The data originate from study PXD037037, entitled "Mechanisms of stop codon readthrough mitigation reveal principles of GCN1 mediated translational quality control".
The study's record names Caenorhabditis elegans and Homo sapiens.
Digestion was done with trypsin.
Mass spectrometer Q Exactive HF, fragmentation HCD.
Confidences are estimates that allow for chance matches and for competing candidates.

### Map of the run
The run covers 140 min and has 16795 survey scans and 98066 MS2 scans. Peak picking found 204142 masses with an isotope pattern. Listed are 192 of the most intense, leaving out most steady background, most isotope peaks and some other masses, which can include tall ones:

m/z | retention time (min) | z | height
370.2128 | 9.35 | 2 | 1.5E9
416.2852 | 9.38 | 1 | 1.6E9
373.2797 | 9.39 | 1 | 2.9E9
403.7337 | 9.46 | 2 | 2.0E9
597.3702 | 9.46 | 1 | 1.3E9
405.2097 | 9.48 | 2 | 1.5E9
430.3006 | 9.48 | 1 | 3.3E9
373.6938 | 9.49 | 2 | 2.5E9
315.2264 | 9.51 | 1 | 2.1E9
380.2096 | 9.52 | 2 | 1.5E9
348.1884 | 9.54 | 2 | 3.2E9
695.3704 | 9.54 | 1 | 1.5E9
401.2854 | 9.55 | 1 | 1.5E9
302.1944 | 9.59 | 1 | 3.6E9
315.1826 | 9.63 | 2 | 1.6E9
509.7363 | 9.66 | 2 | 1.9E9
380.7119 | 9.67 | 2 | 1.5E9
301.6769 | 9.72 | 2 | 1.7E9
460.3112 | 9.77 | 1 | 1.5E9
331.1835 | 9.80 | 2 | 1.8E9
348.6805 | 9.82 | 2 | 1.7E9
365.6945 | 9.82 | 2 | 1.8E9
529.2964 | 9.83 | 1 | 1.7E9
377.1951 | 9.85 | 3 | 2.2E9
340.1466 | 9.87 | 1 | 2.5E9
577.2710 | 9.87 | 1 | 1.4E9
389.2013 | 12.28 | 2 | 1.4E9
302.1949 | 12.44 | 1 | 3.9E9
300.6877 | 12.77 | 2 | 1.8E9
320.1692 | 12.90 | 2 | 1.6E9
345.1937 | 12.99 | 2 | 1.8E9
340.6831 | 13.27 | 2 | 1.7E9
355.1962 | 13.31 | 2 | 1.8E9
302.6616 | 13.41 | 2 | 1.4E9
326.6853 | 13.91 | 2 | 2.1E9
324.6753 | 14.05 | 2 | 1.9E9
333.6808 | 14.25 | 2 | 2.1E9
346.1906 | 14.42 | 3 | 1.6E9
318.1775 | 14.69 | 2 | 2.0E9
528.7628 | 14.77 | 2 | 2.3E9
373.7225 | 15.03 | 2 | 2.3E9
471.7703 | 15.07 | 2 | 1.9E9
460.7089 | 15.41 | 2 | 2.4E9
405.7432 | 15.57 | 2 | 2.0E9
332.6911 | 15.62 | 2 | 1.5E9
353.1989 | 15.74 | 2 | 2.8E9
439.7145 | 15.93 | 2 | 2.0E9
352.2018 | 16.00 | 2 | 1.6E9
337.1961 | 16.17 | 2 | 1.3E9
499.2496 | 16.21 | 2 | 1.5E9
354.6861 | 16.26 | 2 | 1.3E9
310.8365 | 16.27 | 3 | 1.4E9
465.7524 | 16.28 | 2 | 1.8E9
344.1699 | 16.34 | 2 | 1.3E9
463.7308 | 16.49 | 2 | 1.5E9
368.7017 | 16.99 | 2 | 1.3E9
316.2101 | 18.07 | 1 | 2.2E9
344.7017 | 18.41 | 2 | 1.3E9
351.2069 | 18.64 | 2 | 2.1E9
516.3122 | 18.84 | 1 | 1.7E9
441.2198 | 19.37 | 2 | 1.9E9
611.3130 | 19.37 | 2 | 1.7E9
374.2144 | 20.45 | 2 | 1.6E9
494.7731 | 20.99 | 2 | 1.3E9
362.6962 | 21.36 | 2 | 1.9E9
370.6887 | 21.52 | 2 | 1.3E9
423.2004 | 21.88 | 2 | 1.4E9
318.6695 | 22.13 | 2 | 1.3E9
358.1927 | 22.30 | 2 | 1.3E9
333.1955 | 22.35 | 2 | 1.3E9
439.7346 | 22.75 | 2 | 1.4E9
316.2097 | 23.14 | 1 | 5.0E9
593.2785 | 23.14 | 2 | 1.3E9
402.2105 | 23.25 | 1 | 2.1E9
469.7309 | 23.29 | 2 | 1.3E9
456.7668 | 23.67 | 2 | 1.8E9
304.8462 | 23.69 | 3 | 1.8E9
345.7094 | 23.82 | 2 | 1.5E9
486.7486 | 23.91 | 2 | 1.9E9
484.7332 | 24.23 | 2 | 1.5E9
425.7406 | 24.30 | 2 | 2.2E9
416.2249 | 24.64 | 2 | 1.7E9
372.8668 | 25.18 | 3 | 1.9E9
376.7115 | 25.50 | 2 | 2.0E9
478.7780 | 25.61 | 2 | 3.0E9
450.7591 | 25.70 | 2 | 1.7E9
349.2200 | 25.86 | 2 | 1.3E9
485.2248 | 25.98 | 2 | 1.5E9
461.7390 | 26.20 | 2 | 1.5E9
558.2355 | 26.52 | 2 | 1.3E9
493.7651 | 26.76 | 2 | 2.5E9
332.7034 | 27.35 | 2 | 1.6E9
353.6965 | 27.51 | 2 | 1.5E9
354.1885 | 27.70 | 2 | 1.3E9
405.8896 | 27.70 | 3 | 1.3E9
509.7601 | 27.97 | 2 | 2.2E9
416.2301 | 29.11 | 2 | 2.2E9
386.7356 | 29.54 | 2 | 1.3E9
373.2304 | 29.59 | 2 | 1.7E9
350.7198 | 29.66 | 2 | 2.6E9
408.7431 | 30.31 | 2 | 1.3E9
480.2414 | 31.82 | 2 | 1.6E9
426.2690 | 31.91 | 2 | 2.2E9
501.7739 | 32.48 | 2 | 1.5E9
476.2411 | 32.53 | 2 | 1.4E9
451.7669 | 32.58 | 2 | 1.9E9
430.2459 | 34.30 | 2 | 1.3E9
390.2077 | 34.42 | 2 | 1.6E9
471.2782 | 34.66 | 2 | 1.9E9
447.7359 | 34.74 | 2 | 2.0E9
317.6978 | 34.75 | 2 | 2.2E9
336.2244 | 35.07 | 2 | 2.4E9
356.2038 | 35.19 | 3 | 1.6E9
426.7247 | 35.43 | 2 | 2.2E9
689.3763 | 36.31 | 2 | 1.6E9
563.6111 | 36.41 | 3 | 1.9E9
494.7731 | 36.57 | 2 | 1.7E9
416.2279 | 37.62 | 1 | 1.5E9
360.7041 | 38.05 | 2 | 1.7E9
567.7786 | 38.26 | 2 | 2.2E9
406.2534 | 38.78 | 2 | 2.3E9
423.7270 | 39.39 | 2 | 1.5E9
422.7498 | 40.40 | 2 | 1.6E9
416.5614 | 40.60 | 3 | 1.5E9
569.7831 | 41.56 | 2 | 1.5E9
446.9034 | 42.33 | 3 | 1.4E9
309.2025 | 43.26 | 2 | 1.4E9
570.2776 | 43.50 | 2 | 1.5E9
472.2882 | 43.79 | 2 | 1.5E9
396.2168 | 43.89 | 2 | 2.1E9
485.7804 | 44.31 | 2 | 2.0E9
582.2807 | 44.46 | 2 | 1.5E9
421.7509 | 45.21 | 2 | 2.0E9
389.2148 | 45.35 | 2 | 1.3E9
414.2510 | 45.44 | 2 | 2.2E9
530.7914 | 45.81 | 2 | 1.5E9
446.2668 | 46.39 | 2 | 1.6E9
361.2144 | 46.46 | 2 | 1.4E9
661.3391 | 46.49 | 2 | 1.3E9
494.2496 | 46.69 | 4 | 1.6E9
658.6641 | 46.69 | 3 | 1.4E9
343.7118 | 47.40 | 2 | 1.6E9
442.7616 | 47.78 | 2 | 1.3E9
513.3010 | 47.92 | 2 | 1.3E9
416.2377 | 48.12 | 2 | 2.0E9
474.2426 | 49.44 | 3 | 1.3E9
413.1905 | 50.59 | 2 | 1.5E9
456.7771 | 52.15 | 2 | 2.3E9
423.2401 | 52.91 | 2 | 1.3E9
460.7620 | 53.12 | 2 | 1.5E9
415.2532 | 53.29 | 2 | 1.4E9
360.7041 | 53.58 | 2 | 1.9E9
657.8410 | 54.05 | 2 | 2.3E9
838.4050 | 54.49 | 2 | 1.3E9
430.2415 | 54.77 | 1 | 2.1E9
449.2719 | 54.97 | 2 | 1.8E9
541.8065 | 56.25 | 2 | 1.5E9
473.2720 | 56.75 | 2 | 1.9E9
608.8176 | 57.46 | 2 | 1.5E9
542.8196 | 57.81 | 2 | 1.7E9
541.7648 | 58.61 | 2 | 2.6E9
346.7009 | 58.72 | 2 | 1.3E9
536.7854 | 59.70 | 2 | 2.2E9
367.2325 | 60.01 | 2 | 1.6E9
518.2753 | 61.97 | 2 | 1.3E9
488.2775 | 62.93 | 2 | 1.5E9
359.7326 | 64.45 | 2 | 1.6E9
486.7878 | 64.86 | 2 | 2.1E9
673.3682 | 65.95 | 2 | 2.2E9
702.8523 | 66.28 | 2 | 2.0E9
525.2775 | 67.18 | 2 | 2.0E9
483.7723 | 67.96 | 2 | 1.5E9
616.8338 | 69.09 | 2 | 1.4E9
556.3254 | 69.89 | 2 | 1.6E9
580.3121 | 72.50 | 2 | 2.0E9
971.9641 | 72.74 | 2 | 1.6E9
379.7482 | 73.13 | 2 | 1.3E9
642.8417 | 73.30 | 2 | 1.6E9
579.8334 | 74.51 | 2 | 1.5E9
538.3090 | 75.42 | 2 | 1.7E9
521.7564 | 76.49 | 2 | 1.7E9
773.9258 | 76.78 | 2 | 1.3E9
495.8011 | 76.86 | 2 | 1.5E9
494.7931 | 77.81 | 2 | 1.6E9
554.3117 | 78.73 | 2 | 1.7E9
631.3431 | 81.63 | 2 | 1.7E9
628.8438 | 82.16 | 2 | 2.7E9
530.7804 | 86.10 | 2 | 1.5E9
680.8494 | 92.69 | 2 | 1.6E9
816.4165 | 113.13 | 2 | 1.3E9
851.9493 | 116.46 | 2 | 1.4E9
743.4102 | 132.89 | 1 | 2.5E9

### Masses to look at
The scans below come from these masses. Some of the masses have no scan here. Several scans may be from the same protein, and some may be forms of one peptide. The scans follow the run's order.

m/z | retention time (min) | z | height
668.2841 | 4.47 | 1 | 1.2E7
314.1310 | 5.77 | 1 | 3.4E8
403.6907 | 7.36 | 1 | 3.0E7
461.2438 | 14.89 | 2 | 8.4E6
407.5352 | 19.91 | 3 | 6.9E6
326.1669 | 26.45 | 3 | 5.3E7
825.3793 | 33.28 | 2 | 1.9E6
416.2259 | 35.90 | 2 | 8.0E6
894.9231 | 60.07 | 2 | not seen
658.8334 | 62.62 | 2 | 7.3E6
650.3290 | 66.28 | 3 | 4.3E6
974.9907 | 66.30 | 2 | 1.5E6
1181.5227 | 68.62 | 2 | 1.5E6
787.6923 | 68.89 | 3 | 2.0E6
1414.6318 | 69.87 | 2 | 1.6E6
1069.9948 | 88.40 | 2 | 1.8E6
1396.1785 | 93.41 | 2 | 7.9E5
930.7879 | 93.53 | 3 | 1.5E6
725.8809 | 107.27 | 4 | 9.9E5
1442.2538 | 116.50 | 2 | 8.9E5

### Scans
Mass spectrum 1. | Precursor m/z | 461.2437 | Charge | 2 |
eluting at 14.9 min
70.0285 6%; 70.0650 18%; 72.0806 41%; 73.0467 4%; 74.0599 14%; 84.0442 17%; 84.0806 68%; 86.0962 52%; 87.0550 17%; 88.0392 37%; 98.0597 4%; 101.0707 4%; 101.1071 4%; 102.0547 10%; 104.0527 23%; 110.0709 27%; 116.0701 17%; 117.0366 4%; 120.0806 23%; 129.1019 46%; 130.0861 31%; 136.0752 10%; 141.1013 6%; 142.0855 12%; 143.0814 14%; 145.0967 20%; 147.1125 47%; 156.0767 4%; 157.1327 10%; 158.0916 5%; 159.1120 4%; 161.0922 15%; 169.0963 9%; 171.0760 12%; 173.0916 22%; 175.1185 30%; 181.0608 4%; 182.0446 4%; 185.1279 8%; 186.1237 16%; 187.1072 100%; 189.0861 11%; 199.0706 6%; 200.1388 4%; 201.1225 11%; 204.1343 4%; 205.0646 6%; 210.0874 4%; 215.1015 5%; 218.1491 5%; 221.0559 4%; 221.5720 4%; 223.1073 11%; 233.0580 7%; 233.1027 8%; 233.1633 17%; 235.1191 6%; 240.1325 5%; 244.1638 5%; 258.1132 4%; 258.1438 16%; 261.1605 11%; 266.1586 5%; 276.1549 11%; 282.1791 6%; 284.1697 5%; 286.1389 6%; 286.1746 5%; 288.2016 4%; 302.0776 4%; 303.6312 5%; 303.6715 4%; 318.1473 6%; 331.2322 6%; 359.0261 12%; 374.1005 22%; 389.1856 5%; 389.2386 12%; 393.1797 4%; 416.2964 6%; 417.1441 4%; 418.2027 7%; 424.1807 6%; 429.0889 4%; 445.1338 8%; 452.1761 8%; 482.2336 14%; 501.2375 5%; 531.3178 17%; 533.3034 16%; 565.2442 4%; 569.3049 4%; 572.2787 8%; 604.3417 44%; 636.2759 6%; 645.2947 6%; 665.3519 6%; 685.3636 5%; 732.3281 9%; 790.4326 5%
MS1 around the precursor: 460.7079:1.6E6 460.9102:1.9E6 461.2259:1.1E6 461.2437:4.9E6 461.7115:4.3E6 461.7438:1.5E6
Marked peaks: 175.1185 (y1+ +R); 288.2016 (y2+ +L); 533.3034 (y5+ +SGT); 604.3417 (y6+ +A); 790.4326 (y7+ +K(cm)); 318.1473 (b2+ +MK(cm)); 389.1856 (b3+ +A); 158.0916 (y1-NH3+); 258.1132 (b5-H2O++); 74.0599 (immonium T); 86.0962 (immonium L/I); 104.0527 (immonium M)
Top hit: MK(cm)ASGTLR
Match confidence: 0.60
Source protein: Large ribosomal subunit protein eL20 (RPL18A, Q02543, Homo sapiens), if the peptide is right

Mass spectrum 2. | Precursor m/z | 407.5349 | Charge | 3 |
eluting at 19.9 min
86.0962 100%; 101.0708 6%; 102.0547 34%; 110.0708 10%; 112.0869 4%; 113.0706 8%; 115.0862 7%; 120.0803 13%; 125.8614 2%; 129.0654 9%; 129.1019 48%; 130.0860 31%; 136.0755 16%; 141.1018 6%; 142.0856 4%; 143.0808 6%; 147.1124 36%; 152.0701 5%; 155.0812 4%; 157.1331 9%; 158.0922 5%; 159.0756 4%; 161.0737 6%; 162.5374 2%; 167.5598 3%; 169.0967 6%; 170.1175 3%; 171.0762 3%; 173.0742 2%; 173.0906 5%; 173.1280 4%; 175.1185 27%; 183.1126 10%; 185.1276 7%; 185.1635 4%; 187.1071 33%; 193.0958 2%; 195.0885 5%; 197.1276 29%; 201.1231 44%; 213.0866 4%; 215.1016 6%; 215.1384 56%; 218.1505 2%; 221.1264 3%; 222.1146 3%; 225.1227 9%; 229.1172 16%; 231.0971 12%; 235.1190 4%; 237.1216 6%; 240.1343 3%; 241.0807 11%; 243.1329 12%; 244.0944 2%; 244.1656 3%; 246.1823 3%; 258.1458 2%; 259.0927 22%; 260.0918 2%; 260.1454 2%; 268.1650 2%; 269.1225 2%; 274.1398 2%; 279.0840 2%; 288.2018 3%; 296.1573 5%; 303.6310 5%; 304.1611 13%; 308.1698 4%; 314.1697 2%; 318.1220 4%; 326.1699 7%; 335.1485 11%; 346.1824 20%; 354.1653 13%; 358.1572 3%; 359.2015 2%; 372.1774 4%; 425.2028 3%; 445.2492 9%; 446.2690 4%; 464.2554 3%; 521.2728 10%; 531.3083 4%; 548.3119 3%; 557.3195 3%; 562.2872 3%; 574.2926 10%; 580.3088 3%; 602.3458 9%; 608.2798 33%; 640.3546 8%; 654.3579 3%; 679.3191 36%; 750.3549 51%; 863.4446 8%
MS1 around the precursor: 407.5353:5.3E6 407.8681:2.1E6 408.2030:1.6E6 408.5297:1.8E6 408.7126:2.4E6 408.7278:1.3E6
Marked peaks: 175.1185 (y1+ +R); 335.1485 (y2+ +C(cam)); 608.2798 (y4+ +SK(cm)); 679.3191 (y5+ +A); 750.3549 (y6+ +A); 863.4446 (y7+ +I); 229.1172 (b2+ +VE); 358.1572 (b3+ +E); 158.0922 (y1-NH3+); 318.1220 (y2-NH3+); 201.1231 (a2+); 296.1573 (EIA-H2O internal); 314.1697 (EIA internal); 354.1653 (EEI-H2O internal); 372.1774 (EEI internal); 86.0962 (immonium L/I); 102.0547 (immonium E); 112.0869 (immonium R-NH3)
Top hit: VEEIAASK(cm)C(cam)R
Match confidence: 0.75
Source protein: Large ribosomal subunit protein eL20 (RPL18A, Q02543, Homo sapiens), if the peptide is right

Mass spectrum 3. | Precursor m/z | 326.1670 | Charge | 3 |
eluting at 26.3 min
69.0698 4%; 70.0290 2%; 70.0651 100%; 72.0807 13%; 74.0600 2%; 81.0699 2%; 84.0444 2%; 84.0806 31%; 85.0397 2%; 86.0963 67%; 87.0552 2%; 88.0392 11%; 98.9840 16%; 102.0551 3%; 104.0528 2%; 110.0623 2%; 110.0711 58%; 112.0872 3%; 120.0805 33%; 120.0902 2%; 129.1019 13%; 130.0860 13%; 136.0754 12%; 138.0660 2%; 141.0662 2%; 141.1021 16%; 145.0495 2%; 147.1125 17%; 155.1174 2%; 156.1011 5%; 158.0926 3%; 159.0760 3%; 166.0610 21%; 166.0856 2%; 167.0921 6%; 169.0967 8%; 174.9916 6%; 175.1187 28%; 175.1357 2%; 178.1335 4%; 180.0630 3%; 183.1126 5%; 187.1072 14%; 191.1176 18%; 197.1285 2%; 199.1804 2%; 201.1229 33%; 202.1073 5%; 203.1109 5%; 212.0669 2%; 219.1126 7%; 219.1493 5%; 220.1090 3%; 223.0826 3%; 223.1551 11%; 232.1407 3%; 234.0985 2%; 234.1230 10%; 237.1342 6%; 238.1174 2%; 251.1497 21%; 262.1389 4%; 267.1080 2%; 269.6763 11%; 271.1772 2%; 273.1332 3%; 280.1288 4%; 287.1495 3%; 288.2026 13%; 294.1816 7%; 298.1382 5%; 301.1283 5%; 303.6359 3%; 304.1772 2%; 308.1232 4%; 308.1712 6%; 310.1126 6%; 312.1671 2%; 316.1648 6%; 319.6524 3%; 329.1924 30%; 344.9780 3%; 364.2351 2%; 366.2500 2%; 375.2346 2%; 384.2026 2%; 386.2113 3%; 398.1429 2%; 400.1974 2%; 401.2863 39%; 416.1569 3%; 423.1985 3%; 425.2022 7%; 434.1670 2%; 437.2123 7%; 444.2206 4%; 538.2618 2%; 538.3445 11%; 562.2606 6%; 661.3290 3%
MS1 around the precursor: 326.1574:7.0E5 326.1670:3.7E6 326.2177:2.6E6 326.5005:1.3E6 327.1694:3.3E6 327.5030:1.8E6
Marked peaks: 147.1125 (y1+ +K); 74.0600 (y1++); 262.1389 (y2+ +D); 425.2022 (y3+ +Y); 562.2606 (y4+ +H); 661.3290 (y5+ +V); 169.0967 (b2+ +PA); 316.1648 (b3+ +F); 129.1019 (y1-H2O+); 130.0860 (y1-NH3+); 141.1021 (a2+); 384.2026 (FVH internal); 400.1974 (VHY internal); 416.1569 (HYD internal); 70.0651 (immonium P); 72.0807 (immonium V); 84.0806 (immonium K-NH3); 88.0392 (immonium D); 110.0711 (immonium H); 120.0805 (immonium F); 136.0754 (immonium Y)
Top hit: PAFVHYDK
Match confidence: 0.80
Source protein: Proline-, glutamic acid- and leucine-rich protein 1 (PELP1, Q8IZL8, Homo sapiens), if the peptide is right

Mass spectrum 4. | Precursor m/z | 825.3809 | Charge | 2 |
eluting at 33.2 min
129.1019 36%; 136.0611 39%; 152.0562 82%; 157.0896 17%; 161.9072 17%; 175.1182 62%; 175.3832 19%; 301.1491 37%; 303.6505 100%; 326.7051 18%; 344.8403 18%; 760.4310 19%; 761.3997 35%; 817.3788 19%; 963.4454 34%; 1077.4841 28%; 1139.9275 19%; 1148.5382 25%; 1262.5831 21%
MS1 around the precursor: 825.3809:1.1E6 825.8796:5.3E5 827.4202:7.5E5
Marked peaks: no ion series assigned
Top hit: no reliable match

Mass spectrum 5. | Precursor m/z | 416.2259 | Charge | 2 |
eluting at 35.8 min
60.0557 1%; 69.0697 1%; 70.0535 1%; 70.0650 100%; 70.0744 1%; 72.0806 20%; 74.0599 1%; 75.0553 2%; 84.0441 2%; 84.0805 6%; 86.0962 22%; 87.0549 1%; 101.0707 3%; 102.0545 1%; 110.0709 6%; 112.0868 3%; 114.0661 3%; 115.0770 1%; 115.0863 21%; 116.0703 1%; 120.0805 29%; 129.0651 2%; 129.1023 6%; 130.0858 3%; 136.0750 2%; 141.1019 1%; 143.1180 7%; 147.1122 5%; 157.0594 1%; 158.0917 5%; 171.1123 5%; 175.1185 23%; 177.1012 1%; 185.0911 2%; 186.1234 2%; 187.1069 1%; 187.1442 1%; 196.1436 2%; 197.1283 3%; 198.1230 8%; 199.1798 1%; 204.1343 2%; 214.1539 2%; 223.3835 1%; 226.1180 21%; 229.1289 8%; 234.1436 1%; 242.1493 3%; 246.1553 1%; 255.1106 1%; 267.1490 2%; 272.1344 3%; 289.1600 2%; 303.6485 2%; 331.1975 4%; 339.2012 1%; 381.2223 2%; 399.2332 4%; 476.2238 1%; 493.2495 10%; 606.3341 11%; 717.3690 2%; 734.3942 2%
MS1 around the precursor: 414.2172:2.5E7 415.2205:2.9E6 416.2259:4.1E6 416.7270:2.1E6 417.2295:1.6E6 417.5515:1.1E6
Marked peaks: 175.1185 (y1+ +R); 289.1600 (y2+ +N); 493.2495 (y4+ +GF); 606.3341 (y5+ +L); 734.3942 (y6+ +Q); 226.1180 (b2+ +PQ); 339.2012 (b3+ +L); 158.0917 (y1-NH3+); 272.1344 (y2-NH3+); 476.2238 (y4-NH3+); 717.3690 (y6-NH3+); 198.1230 (a2+); 143.1180 (LG-CO internal); 171.1123 (LG internal); 214.1539 (QL-CO internal); 242.1493 (QL internal); 70.0650 (immonium P); 84.0441 (immonium Q-NH3); 86.0962 (immonium L/I); 87.0549 (immonium N); 101.0707 (immonium Q); 112.0868 (immonium R-NH3); 120.0805 (immonium F)
Top hit: PQLGFNR
Match confidence: 0.95
Source protein: 5'-3' exoribonuclease 2 (XRN2, Q9H0D6, Homo sapiens)

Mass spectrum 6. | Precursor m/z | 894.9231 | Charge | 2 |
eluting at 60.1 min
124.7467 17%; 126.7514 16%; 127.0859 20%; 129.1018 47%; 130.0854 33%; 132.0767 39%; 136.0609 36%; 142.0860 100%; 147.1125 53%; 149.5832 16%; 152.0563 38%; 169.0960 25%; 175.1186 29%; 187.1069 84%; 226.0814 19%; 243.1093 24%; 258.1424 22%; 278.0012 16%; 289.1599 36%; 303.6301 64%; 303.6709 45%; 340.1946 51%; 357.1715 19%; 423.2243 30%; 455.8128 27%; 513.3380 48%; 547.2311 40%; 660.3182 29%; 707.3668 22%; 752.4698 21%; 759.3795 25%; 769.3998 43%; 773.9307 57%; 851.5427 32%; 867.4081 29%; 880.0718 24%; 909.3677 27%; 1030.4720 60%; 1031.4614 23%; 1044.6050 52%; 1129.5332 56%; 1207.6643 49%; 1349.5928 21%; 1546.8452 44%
Marked peaks: 147.1125 (y1+ +K); 423.2243 (y3+ +FE); 707.3668 (y6+ +GQV); 867.4081 (y7+ +C(cam)); 1030.4720 (y8+ +Y); 1129.5332 (y9+ +V); 547.2311 (b5+); 660.3182 (b6+ +I); 759.3795 (b7+ +V); 129.1018 (y1-H2O+); 130.0854 (y1-NH3+); 258.1424 (y2-H2O+); 1349.5928 (b12-NH3+)
Top hit: K(cm)SSGEIVYC(cam)GQVFEK
Match confidence: 0.75
Source protein: Large ribosomal subunit protein eL20 (RPL18A, Q02543, Homo sapiens), if the peptide is right

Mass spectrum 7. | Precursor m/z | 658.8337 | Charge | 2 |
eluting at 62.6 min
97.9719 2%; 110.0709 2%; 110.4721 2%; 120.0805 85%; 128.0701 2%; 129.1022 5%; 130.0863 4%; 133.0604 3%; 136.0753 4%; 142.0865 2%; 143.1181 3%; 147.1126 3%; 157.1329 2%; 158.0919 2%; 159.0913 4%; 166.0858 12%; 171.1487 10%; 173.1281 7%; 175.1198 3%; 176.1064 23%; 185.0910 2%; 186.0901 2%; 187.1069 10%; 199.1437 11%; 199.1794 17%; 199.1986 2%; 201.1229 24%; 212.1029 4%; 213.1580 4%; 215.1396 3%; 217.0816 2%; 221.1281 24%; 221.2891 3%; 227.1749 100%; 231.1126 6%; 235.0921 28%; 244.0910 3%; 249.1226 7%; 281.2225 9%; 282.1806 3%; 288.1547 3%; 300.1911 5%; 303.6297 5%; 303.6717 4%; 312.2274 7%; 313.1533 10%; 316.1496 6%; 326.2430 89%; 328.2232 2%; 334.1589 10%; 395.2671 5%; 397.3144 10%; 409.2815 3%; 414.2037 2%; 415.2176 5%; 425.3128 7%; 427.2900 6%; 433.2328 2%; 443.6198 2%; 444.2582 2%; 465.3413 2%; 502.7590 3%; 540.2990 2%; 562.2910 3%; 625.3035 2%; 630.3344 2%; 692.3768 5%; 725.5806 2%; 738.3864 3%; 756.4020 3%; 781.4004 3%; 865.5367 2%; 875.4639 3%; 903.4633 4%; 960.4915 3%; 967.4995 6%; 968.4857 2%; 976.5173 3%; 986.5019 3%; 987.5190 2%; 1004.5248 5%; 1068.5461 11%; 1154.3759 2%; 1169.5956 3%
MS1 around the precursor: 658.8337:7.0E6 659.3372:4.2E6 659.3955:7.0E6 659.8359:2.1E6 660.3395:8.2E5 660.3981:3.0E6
Marked peaks: 166.0858 (y1+ +F); 313.1533 (y2+ +F); 414.2037 (y3+ +T); 625.3035 (y5+ +PN); 781.4004 (y6+ +R); 967.4995 (y7+ +K(cm)); 1068.5461 (y8+ +T); 1169.5956 (y9+ +T); 249.1226 (b2+ +FT); 692.3768 (b5+ +TK(cm)R); 903.4633 (b7+ +PN); 1004.5248 (b8+ +T); 502.7590 (b8++); 231.1126 (b2-H2O+); 986.5019 (b8-H2O+); 221.1281 (a2+); 976.5173 (a8+); 444.2582 (TK(cm)R internal); 120.0805 (immonium F)
Top hit: FTTK(cm)RPNTFF
Match confidence: 0.75
Source protein: Large ribosomal subunit protein eL20 (RPL18A, Q02543, Homo sapiens), if the peptide is right

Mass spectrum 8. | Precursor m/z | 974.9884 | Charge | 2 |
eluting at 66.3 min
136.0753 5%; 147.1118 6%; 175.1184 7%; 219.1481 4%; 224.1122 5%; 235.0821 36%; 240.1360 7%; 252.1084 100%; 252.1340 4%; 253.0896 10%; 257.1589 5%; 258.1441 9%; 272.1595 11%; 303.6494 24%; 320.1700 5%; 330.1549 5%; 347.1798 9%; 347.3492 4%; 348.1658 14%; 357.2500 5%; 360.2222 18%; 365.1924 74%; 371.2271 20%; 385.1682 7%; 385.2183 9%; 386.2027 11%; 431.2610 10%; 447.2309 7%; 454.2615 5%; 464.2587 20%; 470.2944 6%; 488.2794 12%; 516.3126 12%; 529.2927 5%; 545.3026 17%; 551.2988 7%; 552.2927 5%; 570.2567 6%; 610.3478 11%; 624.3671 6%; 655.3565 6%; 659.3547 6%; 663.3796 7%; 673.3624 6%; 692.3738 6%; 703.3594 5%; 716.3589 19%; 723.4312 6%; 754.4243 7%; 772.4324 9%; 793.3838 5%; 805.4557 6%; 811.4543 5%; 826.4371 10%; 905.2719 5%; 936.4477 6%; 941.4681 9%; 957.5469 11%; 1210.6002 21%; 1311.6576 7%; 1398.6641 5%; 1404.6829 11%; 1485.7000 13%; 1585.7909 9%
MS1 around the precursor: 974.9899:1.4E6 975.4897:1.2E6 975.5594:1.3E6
Marked peaks: 147.1118 (y1+ +K); 516.3126 (y4+ +LQQ); 663.3796 (y5+ +F); 826.4371 (y6+ +Y); 941.4681 (y7+ +D); 1210.6002 (y10+ +PAT); 1311.6576 (y11+ +T); 1398.6641 (y12+ +S); 1485.7000 (y13+ +S); 252.1084 (b2+ +NH); 365.1924 (b3+ +L); 464.2587 (b4+ +V); 551.2988 (b5+ +S); 257.1589 (y2-H2O+); 258.1441 (y2-NH3+); 385.2183 (y3-H2O+); 386.2027 (y3-NH3+); 235.0821 (b2-NH3+); 347.1798 (b3-H2O+); 348.1658 (b3-NH3+); 447.2309 (b4-NH3+); 224.1122 (a2+); 385.1682 (PATD internal); 136.0753 (immonium Y)
Top hit: NHLVSSTPATDYFLQQK
Match confidence: 0.99
Source protein: Oxysterol-binding protein-related protein 8 (OSBPL8, Q9BZF1, Homo sapiens)

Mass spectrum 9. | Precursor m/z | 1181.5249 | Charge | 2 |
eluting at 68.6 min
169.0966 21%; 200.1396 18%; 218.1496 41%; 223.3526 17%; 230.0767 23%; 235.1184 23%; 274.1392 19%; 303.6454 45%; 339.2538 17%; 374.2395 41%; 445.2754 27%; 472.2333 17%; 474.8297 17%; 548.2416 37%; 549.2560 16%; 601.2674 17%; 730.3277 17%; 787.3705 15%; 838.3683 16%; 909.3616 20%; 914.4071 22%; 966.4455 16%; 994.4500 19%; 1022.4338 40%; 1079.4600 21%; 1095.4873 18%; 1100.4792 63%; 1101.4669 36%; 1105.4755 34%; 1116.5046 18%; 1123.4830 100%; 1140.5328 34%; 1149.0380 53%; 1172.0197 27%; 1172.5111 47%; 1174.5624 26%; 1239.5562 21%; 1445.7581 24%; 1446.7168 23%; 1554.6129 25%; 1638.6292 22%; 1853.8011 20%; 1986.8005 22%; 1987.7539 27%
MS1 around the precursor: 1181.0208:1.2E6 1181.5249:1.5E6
Marked peaks: 218.1496 (y2+ +AK); 445.2754 (y4+ +NL); 1116.5046 (y19++); 548.2416 (b4+); 1022.4338 (b8+); 1123.4830 (b9+ +T); 200.1396 (y2-H2O+); 1105.4755 (b9-H2O+); 1095.4873 (a9+); 1172.0197 (prec-H2O++); 1172.5111 (prec-NH3++)
Top hit: ERFDSNC(cam)ITPGTEFM(ox)DNLAK picked at isotope +1
Match confidence: 0.85
Also possible: ERFDSNC(cam)ITP(ox)GTEFMDNLAK picked at isotope +1 (0.05)
Same sequence; the site is what is uncertain.
Source protein: 5'-3' exoribonuclease 2 (XRN2, Q9H0D6, Homo sapiens)

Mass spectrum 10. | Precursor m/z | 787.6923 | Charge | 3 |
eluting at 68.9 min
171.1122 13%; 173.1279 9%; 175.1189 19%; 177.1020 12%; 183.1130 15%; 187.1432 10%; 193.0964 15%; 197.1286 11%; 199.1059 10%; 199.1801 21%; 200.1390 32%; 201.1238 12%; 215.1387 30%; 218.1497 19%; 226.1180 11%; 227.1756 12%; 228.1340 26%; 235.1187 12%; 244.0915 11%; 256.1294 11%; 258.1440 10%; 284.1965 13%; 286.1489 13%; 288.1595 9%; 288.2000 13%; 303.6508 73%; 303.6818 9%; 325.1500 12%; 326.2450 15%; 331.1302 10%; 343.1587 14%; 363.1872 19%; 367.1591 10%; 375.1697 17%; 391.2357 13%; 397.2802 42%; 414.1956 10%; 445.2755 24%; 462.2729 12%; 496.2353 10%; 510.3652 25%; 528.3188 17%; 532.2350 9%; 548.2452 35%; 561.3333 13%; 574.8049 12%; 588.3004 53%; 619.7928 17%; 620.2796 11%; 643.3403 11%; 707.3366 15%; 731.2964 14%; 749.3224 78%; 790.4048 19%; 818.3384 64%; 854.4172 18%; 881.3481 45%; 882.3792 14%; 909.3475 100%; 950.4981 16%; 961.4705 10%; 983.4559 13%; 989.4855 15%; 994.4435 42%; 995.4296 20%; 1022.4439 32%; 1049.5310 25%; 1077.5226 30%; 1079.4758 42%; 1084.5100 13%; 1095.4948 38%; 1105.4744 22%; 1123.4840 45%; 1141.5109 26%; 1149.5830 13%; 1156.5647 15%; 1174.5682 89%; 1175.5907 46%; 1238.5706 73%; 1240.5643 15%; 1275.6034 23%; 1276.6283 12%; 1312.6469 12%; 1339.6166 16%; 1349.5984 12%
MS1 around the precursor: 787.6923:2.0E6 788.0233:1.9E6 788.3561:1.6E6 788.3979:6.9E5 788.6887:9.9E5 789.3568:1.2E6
Marked peaks: 218.1497 (y2+ +AK); 445.2755 (y4+ +NL); 707.3366 (y6+ +M(ox)D); 854.4172 (y7+ +F); 983.4559 (y8+ +E); 1084.5100 (y9+ +T); 1141.5109 (y10+ +G); 1238.5706 (y11+ +P); 619.7928 (y11++); 1339.6166 (y12+ +T); 286.1489 (b2+ +ER); 548.2452 (b4+ +FD); 749.3224 (b6+ +SN); 375.1697 (b6++); 909.3475 (b7+ +C(cam)); 1022.4439 (b8+ +I); 1123.4840 (b9+ +T); 200.1390 (y2-H2O+); 201.1238 (y2-NH3+); 643.3403 (y6-CH4SO+); 790.4048 (y7-CH4SO+); 1077.5226 (y10-CH4SO+); 1174.5682 (y11-CH4SO+); 731.2964 (b6-H2O+); 1105.4744 (b9-H2O+); 994.4435 (a8+); 1095.4948 (a9+); 256.1294 (TPG internal); 343.1587 (DNL internal); 414.1956 (DNLA internal)
Top hit: ERFDSNC(cam)ITPGTEFM(ox)DNLAK
Match confidence: 0.90
Source protein: 5'-3' exoribonuclease 2 (XRN2, Q9H0D6, Homo sapiens)

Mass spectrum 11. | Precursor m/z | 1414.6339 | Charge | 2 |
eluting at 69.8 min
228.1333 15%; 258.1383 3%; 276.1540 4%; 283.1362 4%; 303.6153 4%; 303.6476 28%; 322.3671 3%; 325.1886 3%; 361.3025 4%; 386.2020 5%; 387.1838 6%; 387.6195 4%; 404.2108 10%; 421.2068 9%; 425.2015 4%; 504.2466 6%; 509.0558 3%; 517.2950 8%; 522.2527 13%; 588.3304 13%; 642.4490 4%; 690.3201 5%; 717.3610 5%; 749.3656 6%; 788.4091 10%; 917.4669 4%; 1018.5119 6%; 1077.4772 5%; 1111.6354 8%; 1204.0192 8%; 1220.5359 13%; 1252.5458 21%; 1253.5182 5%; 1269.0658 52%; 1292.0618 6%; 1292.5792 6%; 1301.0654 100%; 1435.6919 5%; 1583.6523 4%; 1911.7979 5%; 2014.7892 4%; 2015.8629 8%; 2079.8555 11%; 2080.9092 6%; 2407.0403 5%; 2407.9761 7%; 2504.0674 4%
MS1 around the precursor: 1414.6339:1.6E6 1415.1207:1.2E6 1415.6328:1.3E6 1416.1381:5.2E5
Marked peaks: 276.1540 (y2+ +EK); 404.2108 (y3+ +Q); 517.2950 (y4+ +L); 588.3304 (y5+ +A); 788.4091 (y7+ +AE); 1018.5119 (y9+ +TE); 2079.8555 (y18+); 2407.0403 (y21+ +PET); 1204.0192 (y21++); 2504.0674 (y22+ +P); 1252.5458 (y22++); 1301.0654 (y23++ +P); 228.1333 (b2+ +VQ); 325.1886 (b3+ +P); 917.4669 (b9+); 1911.7979 (b17+); 386.2020 (y3-H2O+); 387.1838 (y3-NH3+); 1220.5359 (y22-CH4SO++); 1269.0658 (y23-CH4SO++); 1292.0618 (y23-H2O++); 421.2068 (PPPE internal); 425.2015 (PPET internal); 522.2527 (PPPET internal)
Top hit: VQPPPETPAEEEM(ox)ETETEAEALQEK
Match confidence: 0.99
Source protein: Proline-, glutamic acid- and leucine-rich protein 1 (PELP1, Q8IZL8, Homo sapiens)

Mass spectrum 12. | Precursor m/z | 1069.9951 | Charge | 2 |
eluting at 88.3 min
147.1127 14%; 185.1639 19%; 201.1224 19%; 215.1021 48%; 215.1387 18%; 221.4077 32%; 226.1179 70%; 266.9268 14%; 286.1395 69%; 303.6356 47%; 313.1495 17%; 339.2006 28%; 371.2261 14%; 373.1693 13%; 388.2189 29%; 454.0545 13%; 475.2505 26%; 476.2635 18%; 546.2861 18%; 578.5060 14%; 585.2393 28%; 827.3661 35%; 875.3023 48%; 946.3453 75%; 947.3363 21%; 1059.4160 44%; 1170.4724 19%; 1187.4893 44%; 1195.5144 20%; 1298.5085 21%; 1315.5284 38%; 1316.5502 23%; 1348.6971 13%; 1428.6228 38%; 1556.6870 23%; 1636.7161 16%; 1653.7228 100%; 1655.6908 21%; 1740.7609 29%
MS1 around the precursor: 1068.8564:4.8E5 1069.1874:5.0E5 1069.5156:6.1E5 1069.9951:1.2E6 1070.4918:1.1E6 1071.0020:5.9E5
Marked peaks: no ion series assigned
Top hit: no confident match

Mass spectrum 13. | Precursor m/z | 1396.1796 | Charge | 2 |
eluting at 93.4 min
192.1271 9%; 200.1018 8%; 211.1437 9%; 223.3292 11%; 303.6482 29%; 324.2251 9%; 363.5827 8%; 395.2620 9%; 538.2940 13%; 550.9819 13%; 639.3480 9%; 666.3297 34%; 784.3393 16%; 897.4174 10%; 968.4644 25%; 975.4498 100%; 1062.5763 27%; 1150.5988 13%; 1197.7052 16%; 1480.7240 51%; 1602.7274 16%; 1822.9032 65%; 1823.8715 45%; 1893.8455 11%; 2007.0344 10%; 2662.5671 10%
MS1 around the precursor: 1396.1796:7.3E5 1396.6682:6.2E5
Marked peaks: 666.3297 (y6+); 975.4498 (y9+ +PPD); 1480.7240 (y14+); 1822.9032 (y18+); 2007.0344 (y20+ +LA); 784.3393 (b8+); 897.4174 (b9+ +L); 968.4644 (b10+ +A); 211.1437 (PI internal); 324.2251 (PIL internal); 395.2620 (PILA internal)
Top hit: AGSNEDPILAPSGTPPPTIPPDETFGGR picked at isotope +1
Match confidence: 0.60
Source protein: Proline-, glutamic acid- and leucine-rich protein 1 (PELP1, Q8IZL8, Homo sapiens), if the peptide is right

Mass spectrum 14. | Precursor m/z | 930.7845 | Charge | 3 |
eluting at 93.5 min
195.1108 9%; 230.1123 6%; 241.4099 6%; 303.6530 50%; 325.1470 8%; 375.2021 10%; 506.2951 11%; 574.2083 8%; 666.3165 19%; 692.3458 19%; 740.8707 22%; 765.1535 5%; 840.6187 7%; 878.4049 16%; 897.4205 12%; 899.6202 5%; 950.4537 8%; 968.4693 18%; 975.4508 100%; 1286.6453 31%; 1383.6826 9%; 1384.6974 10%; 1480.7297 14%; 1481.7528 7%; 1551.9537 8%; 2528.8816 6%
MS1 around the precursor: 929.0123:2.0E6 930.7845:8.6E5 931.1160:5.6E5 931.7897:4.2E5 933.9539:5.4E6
Marked peaks: 666.3165 (y6+); 878.4049 (y8+ +PD); 975.4508 (y9+ +P); 1286.6453 (y12+ +PTI); 1383.6826 (y13+ +P); 692.3458 (y13++); 1480.7297 (y14+ +P); 740.8707 (y14++); 574.2083 (b6+); 897.4205 (b9+ +PIL); 968.4693 (b10+ +A); 325.1470 (y6-NH3++); 950.4537 (b10-H2O+); 195.1108 (PP internal); 506.2951 (PPPTI internal); 1384.6974 (y13+ iso1)
Top hit: AGSNEDPILAPSGTPPPTIPPDETFGGR
Match confidence: 0.90
Source protein: Proline-, glutamic acid- and leucine-rich protein 1 (PELP1, Q8IZL8, Homo sapiens)

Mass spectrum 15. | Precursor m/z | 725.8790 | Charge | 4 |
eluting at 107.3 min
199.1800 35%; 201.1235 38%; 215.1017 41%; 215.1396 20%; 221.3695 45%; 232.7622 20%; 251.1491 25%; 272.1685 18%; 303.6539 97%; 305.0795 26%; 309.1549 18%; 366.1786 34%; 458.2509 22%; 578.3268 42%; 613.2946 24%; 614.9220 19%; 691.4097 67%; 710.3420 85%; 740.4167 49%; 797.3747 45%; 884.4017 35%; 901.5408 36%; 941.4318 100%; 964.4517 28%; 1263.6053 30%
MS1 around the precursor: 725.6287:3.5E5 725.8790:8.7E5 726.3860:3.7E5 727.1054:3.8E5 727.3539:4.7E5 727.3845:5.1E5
Marked peaks: 613.2946 (y5+); 710.3420 (y6+ +P); 797.3747 (y7+ +S); 884.4017 (y8+ +S); 941.4318 (y9+ +G); 251.1491 (b2+ +LH); 366.1786 (b3+ +D); 578.3268 (b5+ +LV); 691.4097 (b6+ +L); 901.5408 (b8+ +PL)
Top hit: LHDLVLPLVM(ox)GVQQGEVLGSSPYTSSR picked at isotope +2
Match confidence: 0.80
Source protein: Proline-, glutamic acid- and leucine-rich protein 1 (PELP1, Q8IZL8, Homo sapiens), if the peptide is right

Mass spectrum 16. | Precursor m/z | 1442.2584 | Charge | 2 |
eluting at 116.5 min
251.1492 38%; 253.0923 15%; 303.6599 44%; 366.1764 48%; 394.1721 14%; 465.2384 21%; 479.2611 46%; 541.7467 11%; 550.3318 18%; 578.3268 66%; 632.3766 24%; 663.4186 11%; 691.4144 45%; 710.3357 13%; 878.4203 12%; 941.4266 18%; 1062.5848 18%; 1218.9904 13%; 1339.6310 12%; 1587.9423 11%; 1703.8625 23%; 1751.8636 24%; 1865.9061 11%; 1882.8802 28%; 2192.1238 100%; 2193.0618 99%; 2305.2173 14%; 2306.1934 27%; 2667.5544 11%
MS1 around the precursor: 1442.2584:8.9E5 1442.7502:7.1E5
Marked peaks: 710.3357 (y6+); 941.4266 (y9+ +GSS); 1339.6310 (y13+); 1751.8636 (y17+); 1882.8802 (y18+ +M); 2192.1238 (y21+ +PLV); 2305.2173 (y22+ +L); 251.1492 (b2+ +LH); 366.1764 (b3+ +D); 479.2611 (b4+ +L); 578.3268 (b5+ +V); 691.4144 (b6+ +L); 1865.9061 (y18-NH3+); 550.3318 (a5+); 663.4186 (a6+); 253.0923 (HD internal)
Top hit: LHDLVLPLVMGVQQGEVLGSSPYTSSR picked at isotope +1
Match confidence: 0.90
Source protein: Proline-, glutamic acid- and leucine-rich protein 1 (PELP1, Q8IZL8, Homo sapiens)

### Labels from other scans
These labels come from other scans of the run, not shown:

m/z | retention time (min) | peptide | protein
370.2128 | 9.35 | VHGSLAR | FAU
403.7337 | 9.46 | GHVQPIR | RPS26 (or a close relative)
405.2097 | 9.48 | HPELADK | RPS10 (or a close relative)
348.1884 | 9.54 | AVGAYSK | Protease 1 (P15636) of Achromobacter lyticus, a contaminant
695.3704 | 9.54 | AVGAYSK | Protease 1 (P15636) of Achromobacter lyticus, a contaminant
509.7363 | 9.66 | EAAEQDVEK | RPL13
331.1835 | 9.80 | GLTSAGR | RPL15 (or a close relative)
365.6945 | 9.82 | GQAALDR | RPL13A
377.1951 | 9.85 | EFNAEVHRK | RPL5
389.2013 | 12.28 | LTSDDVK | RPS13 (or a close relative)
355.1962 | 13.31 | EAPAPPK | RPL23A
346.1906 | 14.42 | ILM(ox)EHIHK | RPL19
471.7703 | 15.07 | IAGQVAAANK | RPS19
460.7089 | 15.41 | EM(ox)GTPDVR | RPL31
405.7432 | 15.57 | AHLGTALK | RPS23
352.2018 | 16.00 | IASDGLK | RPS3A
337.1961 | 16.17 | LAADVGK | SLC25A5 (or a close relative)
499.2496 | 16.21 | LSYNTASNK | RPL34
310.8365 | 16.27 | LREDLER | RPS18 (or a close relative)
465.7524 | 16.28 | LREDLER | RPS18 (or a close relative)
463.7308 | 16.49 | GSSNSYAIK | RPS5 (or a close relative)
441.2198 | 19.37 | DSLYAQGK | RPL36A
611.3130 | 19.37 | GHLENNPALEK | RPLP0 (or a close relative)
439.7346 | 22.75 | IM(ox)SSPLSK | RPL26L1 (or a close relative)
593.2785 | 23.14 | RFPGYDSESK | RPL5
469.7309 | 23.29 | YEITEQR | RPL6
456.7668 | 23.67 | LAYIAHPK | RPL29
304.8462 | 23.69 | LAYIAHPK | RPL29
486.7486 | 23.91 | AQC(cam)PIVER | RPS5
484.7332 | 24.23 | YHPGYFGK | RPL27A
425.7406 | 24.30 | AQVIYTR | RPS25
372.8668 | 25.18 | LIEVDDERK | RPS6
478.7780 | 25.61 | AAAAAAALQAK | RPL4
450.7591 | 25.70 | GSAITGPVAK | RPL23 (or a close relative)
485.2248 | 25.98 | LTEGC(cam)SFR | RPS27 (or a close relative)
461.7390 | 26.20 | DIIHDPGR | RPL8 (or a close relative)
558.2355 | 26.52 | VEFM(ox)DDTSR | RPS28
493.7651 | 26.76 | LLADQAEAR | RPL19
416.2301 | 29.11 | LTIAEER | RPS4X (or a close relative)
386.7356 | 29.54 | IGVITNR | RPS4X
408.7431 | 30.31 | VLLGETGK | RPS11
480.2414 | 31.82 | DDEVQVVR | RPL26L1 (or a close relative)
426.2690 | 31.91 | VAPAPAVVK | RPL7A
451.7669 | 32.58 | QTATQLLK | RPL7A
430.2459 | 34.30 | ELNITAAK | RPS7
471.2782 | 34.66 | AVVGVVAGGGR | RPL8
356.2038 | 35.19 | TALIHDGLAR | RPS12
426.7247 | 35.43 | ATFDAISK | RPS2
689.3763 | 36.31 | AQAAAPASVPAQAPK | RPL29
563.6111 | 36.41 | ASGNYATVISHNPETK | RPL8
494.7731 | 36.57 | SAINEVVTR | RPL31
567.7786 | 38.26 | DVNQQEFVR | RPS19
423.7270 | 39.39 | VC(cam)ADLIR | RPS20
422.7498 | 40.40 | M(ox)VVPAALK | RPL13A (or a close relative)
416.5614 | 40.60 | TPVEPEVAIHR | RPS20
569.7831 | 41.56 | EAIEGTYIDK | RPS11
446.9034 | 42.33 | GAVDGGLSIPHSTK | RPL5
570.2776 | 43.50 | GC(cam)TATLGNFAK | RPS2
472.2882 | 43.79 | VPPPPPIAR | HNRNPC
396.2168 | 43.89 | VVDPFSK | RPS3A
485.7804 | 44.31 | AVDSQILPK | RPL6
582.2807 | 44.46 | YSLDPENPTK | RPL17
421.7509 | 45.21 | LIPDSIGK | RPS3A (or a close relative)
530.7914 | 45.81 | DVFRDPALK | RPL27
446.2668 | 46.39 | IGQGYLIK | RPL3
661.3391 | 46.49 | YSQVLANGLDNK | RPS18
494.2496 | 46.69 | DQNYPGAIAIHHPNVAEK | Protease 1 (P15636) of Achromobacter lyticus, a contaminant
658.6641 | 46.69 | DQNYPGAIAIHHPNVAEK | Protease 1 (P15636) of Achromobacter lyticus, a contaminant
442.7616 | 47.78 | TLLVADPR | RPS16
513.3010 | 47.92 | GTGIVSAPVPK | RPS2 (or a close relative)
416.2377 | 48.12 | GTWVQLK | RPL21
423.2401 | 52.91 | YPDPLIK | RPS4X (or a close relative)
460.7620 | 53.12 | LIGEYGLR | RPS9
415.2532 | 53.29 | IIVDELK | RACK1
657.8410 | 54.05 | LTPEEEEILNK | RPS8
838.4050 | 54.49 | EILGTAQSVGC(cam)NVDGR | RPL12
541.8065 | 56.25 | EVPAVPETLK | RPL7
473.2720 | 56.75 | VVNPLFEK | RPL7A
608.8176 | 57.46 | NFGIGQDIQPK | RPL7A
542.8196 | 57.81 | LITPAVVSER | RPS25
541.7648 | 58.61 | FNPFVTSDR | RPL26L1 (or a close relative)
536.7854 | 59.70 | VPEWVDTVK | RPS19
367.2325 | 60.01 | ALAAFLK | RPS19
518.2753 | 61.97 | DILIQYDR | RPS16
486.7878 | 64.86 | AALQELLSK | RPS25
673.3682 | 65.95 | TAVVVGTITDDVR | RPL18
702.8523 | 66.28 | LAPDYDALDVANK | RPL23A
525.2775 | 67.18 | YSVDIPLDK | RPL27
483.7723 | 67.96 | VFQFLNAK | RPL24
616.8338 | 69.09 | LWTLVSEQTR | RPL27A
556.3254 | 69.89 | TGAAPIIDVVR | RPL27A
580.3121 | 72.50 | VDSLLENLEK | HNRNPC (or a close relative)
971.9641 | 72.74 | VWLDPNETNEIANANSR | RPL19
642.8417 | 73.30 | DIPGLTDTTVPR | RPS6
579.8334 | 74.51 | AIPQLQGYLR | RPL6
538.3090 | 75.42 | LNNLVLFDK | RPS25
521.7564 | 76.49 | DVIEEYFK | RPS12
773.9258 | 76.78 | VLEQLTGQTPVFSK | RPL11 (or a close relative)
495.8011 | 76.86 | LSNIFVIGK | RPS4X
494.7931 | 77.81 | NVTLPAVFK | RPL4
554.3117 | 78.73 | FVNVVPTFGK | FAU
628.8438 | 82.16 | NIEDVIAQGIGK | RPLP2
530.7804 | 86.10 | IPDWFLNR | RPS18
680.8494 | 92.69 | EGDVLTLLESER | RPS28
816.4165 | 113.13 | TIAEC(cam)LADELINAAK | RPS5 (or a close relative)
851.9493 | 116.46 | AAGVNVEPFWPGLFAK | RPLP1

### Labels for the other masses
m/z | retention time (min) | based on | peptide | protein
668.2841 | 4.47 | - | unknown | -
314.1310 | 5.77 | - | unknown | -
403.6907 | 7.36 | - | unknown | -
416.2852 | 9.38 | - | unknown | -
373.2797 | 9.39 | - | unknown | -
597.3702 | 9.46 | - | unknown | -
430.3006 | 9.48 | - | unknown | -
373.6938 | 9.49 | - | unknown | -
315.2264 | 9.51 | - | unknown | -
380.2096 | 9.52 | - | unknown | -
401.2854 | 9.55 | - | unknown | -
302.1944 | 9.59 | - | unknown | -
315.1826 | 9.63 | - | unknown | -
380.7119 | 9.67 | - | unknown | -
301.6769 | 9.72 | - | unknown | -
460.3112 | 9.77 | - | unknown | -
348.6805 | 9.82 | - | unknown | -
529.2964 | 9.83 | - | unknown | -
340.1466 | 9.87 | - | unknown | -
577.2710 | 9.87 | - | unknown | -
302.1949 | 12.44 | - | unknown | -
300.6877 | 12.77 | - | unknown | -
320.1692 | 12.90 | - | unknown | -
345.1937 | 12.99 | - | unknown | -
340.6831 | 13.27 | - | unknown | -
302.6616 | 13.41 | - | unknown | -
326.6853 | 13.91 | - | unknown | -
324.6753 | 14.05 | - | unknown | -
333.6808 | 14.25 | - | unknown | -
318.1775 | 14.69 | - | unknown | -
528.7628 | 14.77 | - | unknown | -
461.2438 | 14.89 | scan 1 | MK(cm)ASGTLR (uncertain) | RPL18A, if the peptide is right
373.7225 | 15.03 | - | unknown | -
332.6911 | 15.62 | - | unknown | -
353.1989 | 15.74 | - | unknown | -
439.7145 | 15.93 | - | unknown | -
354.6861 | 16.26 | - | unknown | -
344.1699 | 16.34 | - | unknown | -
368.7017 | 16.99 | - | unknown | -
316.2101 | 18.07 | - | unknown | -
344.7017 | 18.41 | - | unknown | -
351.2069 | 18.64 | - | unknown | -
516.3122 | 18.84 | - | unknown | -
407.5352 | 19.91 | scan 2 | VEEIAASK(cm)C(cam)R (uncertain) | RPL18A, if the peptide is right
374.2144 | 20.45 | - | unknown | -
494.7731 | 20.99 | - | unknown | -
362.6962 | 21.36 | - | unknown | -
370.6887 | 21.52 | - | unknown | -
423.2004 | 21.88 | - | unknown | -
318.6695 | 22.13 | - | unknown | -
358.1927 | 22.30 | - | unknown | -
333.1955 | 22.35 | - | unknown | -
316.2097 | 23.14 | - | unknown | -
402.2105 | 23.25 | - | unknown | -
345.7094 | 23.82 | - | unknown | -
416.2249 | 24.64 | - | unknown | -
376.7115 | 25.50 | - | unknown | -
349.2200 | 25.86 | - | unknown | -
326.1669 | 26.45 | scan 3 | PAFVHYDK (uncertain) | PELP1, if the peptide is right
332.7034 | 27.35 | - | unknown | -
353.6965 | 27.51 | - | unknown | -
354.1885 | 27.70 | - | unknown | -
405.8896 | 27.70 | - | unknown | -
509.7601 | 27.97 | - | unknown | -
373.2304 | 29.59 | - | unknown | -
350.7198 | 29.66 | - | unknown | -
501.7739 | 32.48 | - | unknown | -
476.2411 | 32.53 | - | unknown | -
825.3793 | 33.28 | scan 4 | unknown | -
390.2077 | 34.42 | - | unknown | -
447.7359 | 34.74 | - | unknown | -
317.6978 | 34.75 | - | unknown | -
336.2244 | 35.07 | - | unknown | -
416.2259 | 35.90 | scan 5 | PQLGFNR | XRN2
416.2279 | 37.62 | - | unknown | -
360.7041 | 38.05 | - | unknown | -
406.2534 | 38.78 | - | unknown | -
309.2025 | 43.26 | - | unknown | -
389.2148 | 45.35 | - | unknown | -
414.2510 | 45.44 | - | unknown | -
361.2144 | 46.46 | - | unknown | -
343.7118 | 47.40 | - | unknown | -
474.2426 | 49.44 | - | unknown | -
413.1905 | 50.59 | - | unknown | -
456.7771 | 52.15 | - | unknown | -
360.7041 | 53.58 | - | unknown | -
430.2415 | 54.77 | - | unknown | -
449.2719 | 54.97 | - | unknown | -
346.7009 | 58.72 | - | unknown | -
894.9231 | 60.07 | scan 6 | K(cm)SSGEIVYC(cam)GQVFEK (uncertain) | RPL18A, if the peptide is right
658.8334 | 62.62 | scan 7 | FTTK(cm)RPNTFF (uncertain) | RPL18A, if the peptide is right
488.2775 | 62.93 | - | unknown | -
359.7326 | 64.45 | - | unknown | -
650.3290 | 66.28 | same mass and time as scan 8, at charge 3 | NHLVSSTPATDYFLQQK | OSBPL8
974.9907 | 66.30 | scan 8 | NHLVSSTPATDYFLQQK | OSBPL8
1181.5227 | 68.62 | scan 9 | ERFDSNC(cam)ITPGTEFM(ox)DNLAK picked at isotope +1 (site uncertain) | XRN2
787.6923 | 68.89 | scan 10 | ERFDSNC(cam)ITPGTEFM(ox)DNLAK | XRN2
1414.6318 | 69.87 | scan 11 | VQPPPETPAEEEM(ox)ETETEAEALQEK | PELP1
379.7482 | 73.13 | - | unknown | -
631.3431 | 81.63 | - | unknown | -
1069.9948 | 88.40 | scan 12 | unknown | -
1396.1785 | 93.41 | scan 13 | AGSNEDPILAPSGTPPPTIPPDETFGGR picked at isotope +1 (uncertain) | PELP1, if the peptide is right
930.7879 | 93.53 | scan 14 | AGSNEDPILAPSGTPPPTIPPDETFGGR | PELP1
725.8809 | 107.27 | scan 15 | LHDLVLPLVM(ox)GVQQGEVLGSSPYTSSR picked at isotope +2 (uncertain) | PELP1, if the peptide is right
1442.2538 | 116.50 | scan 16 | LHDLVLPLVMGVQQGEVLGSSPYTSSR picked at isotope +1 | PELP1
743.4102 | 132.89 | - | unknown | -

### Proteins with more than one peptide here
- Scans 5, 9 and 10: 2 peptides of 5'-3' exoribonuclease 2 (XRN2, Q9H0D6, Homo sapiens). These scans cover residues 153-172 and 797-803 of its 950 residues.
- Scans 11, 14 and 16: 3 peptides of Proline-, glutamic acid- and leucine-rich protein 1 (PELP1, Q8IZL8, Homo sapiens). These scans cover residues 548-574, 732-759 and 1076-1100 of its 1130 residues. Scans 3, 13 and 15 may belong here too.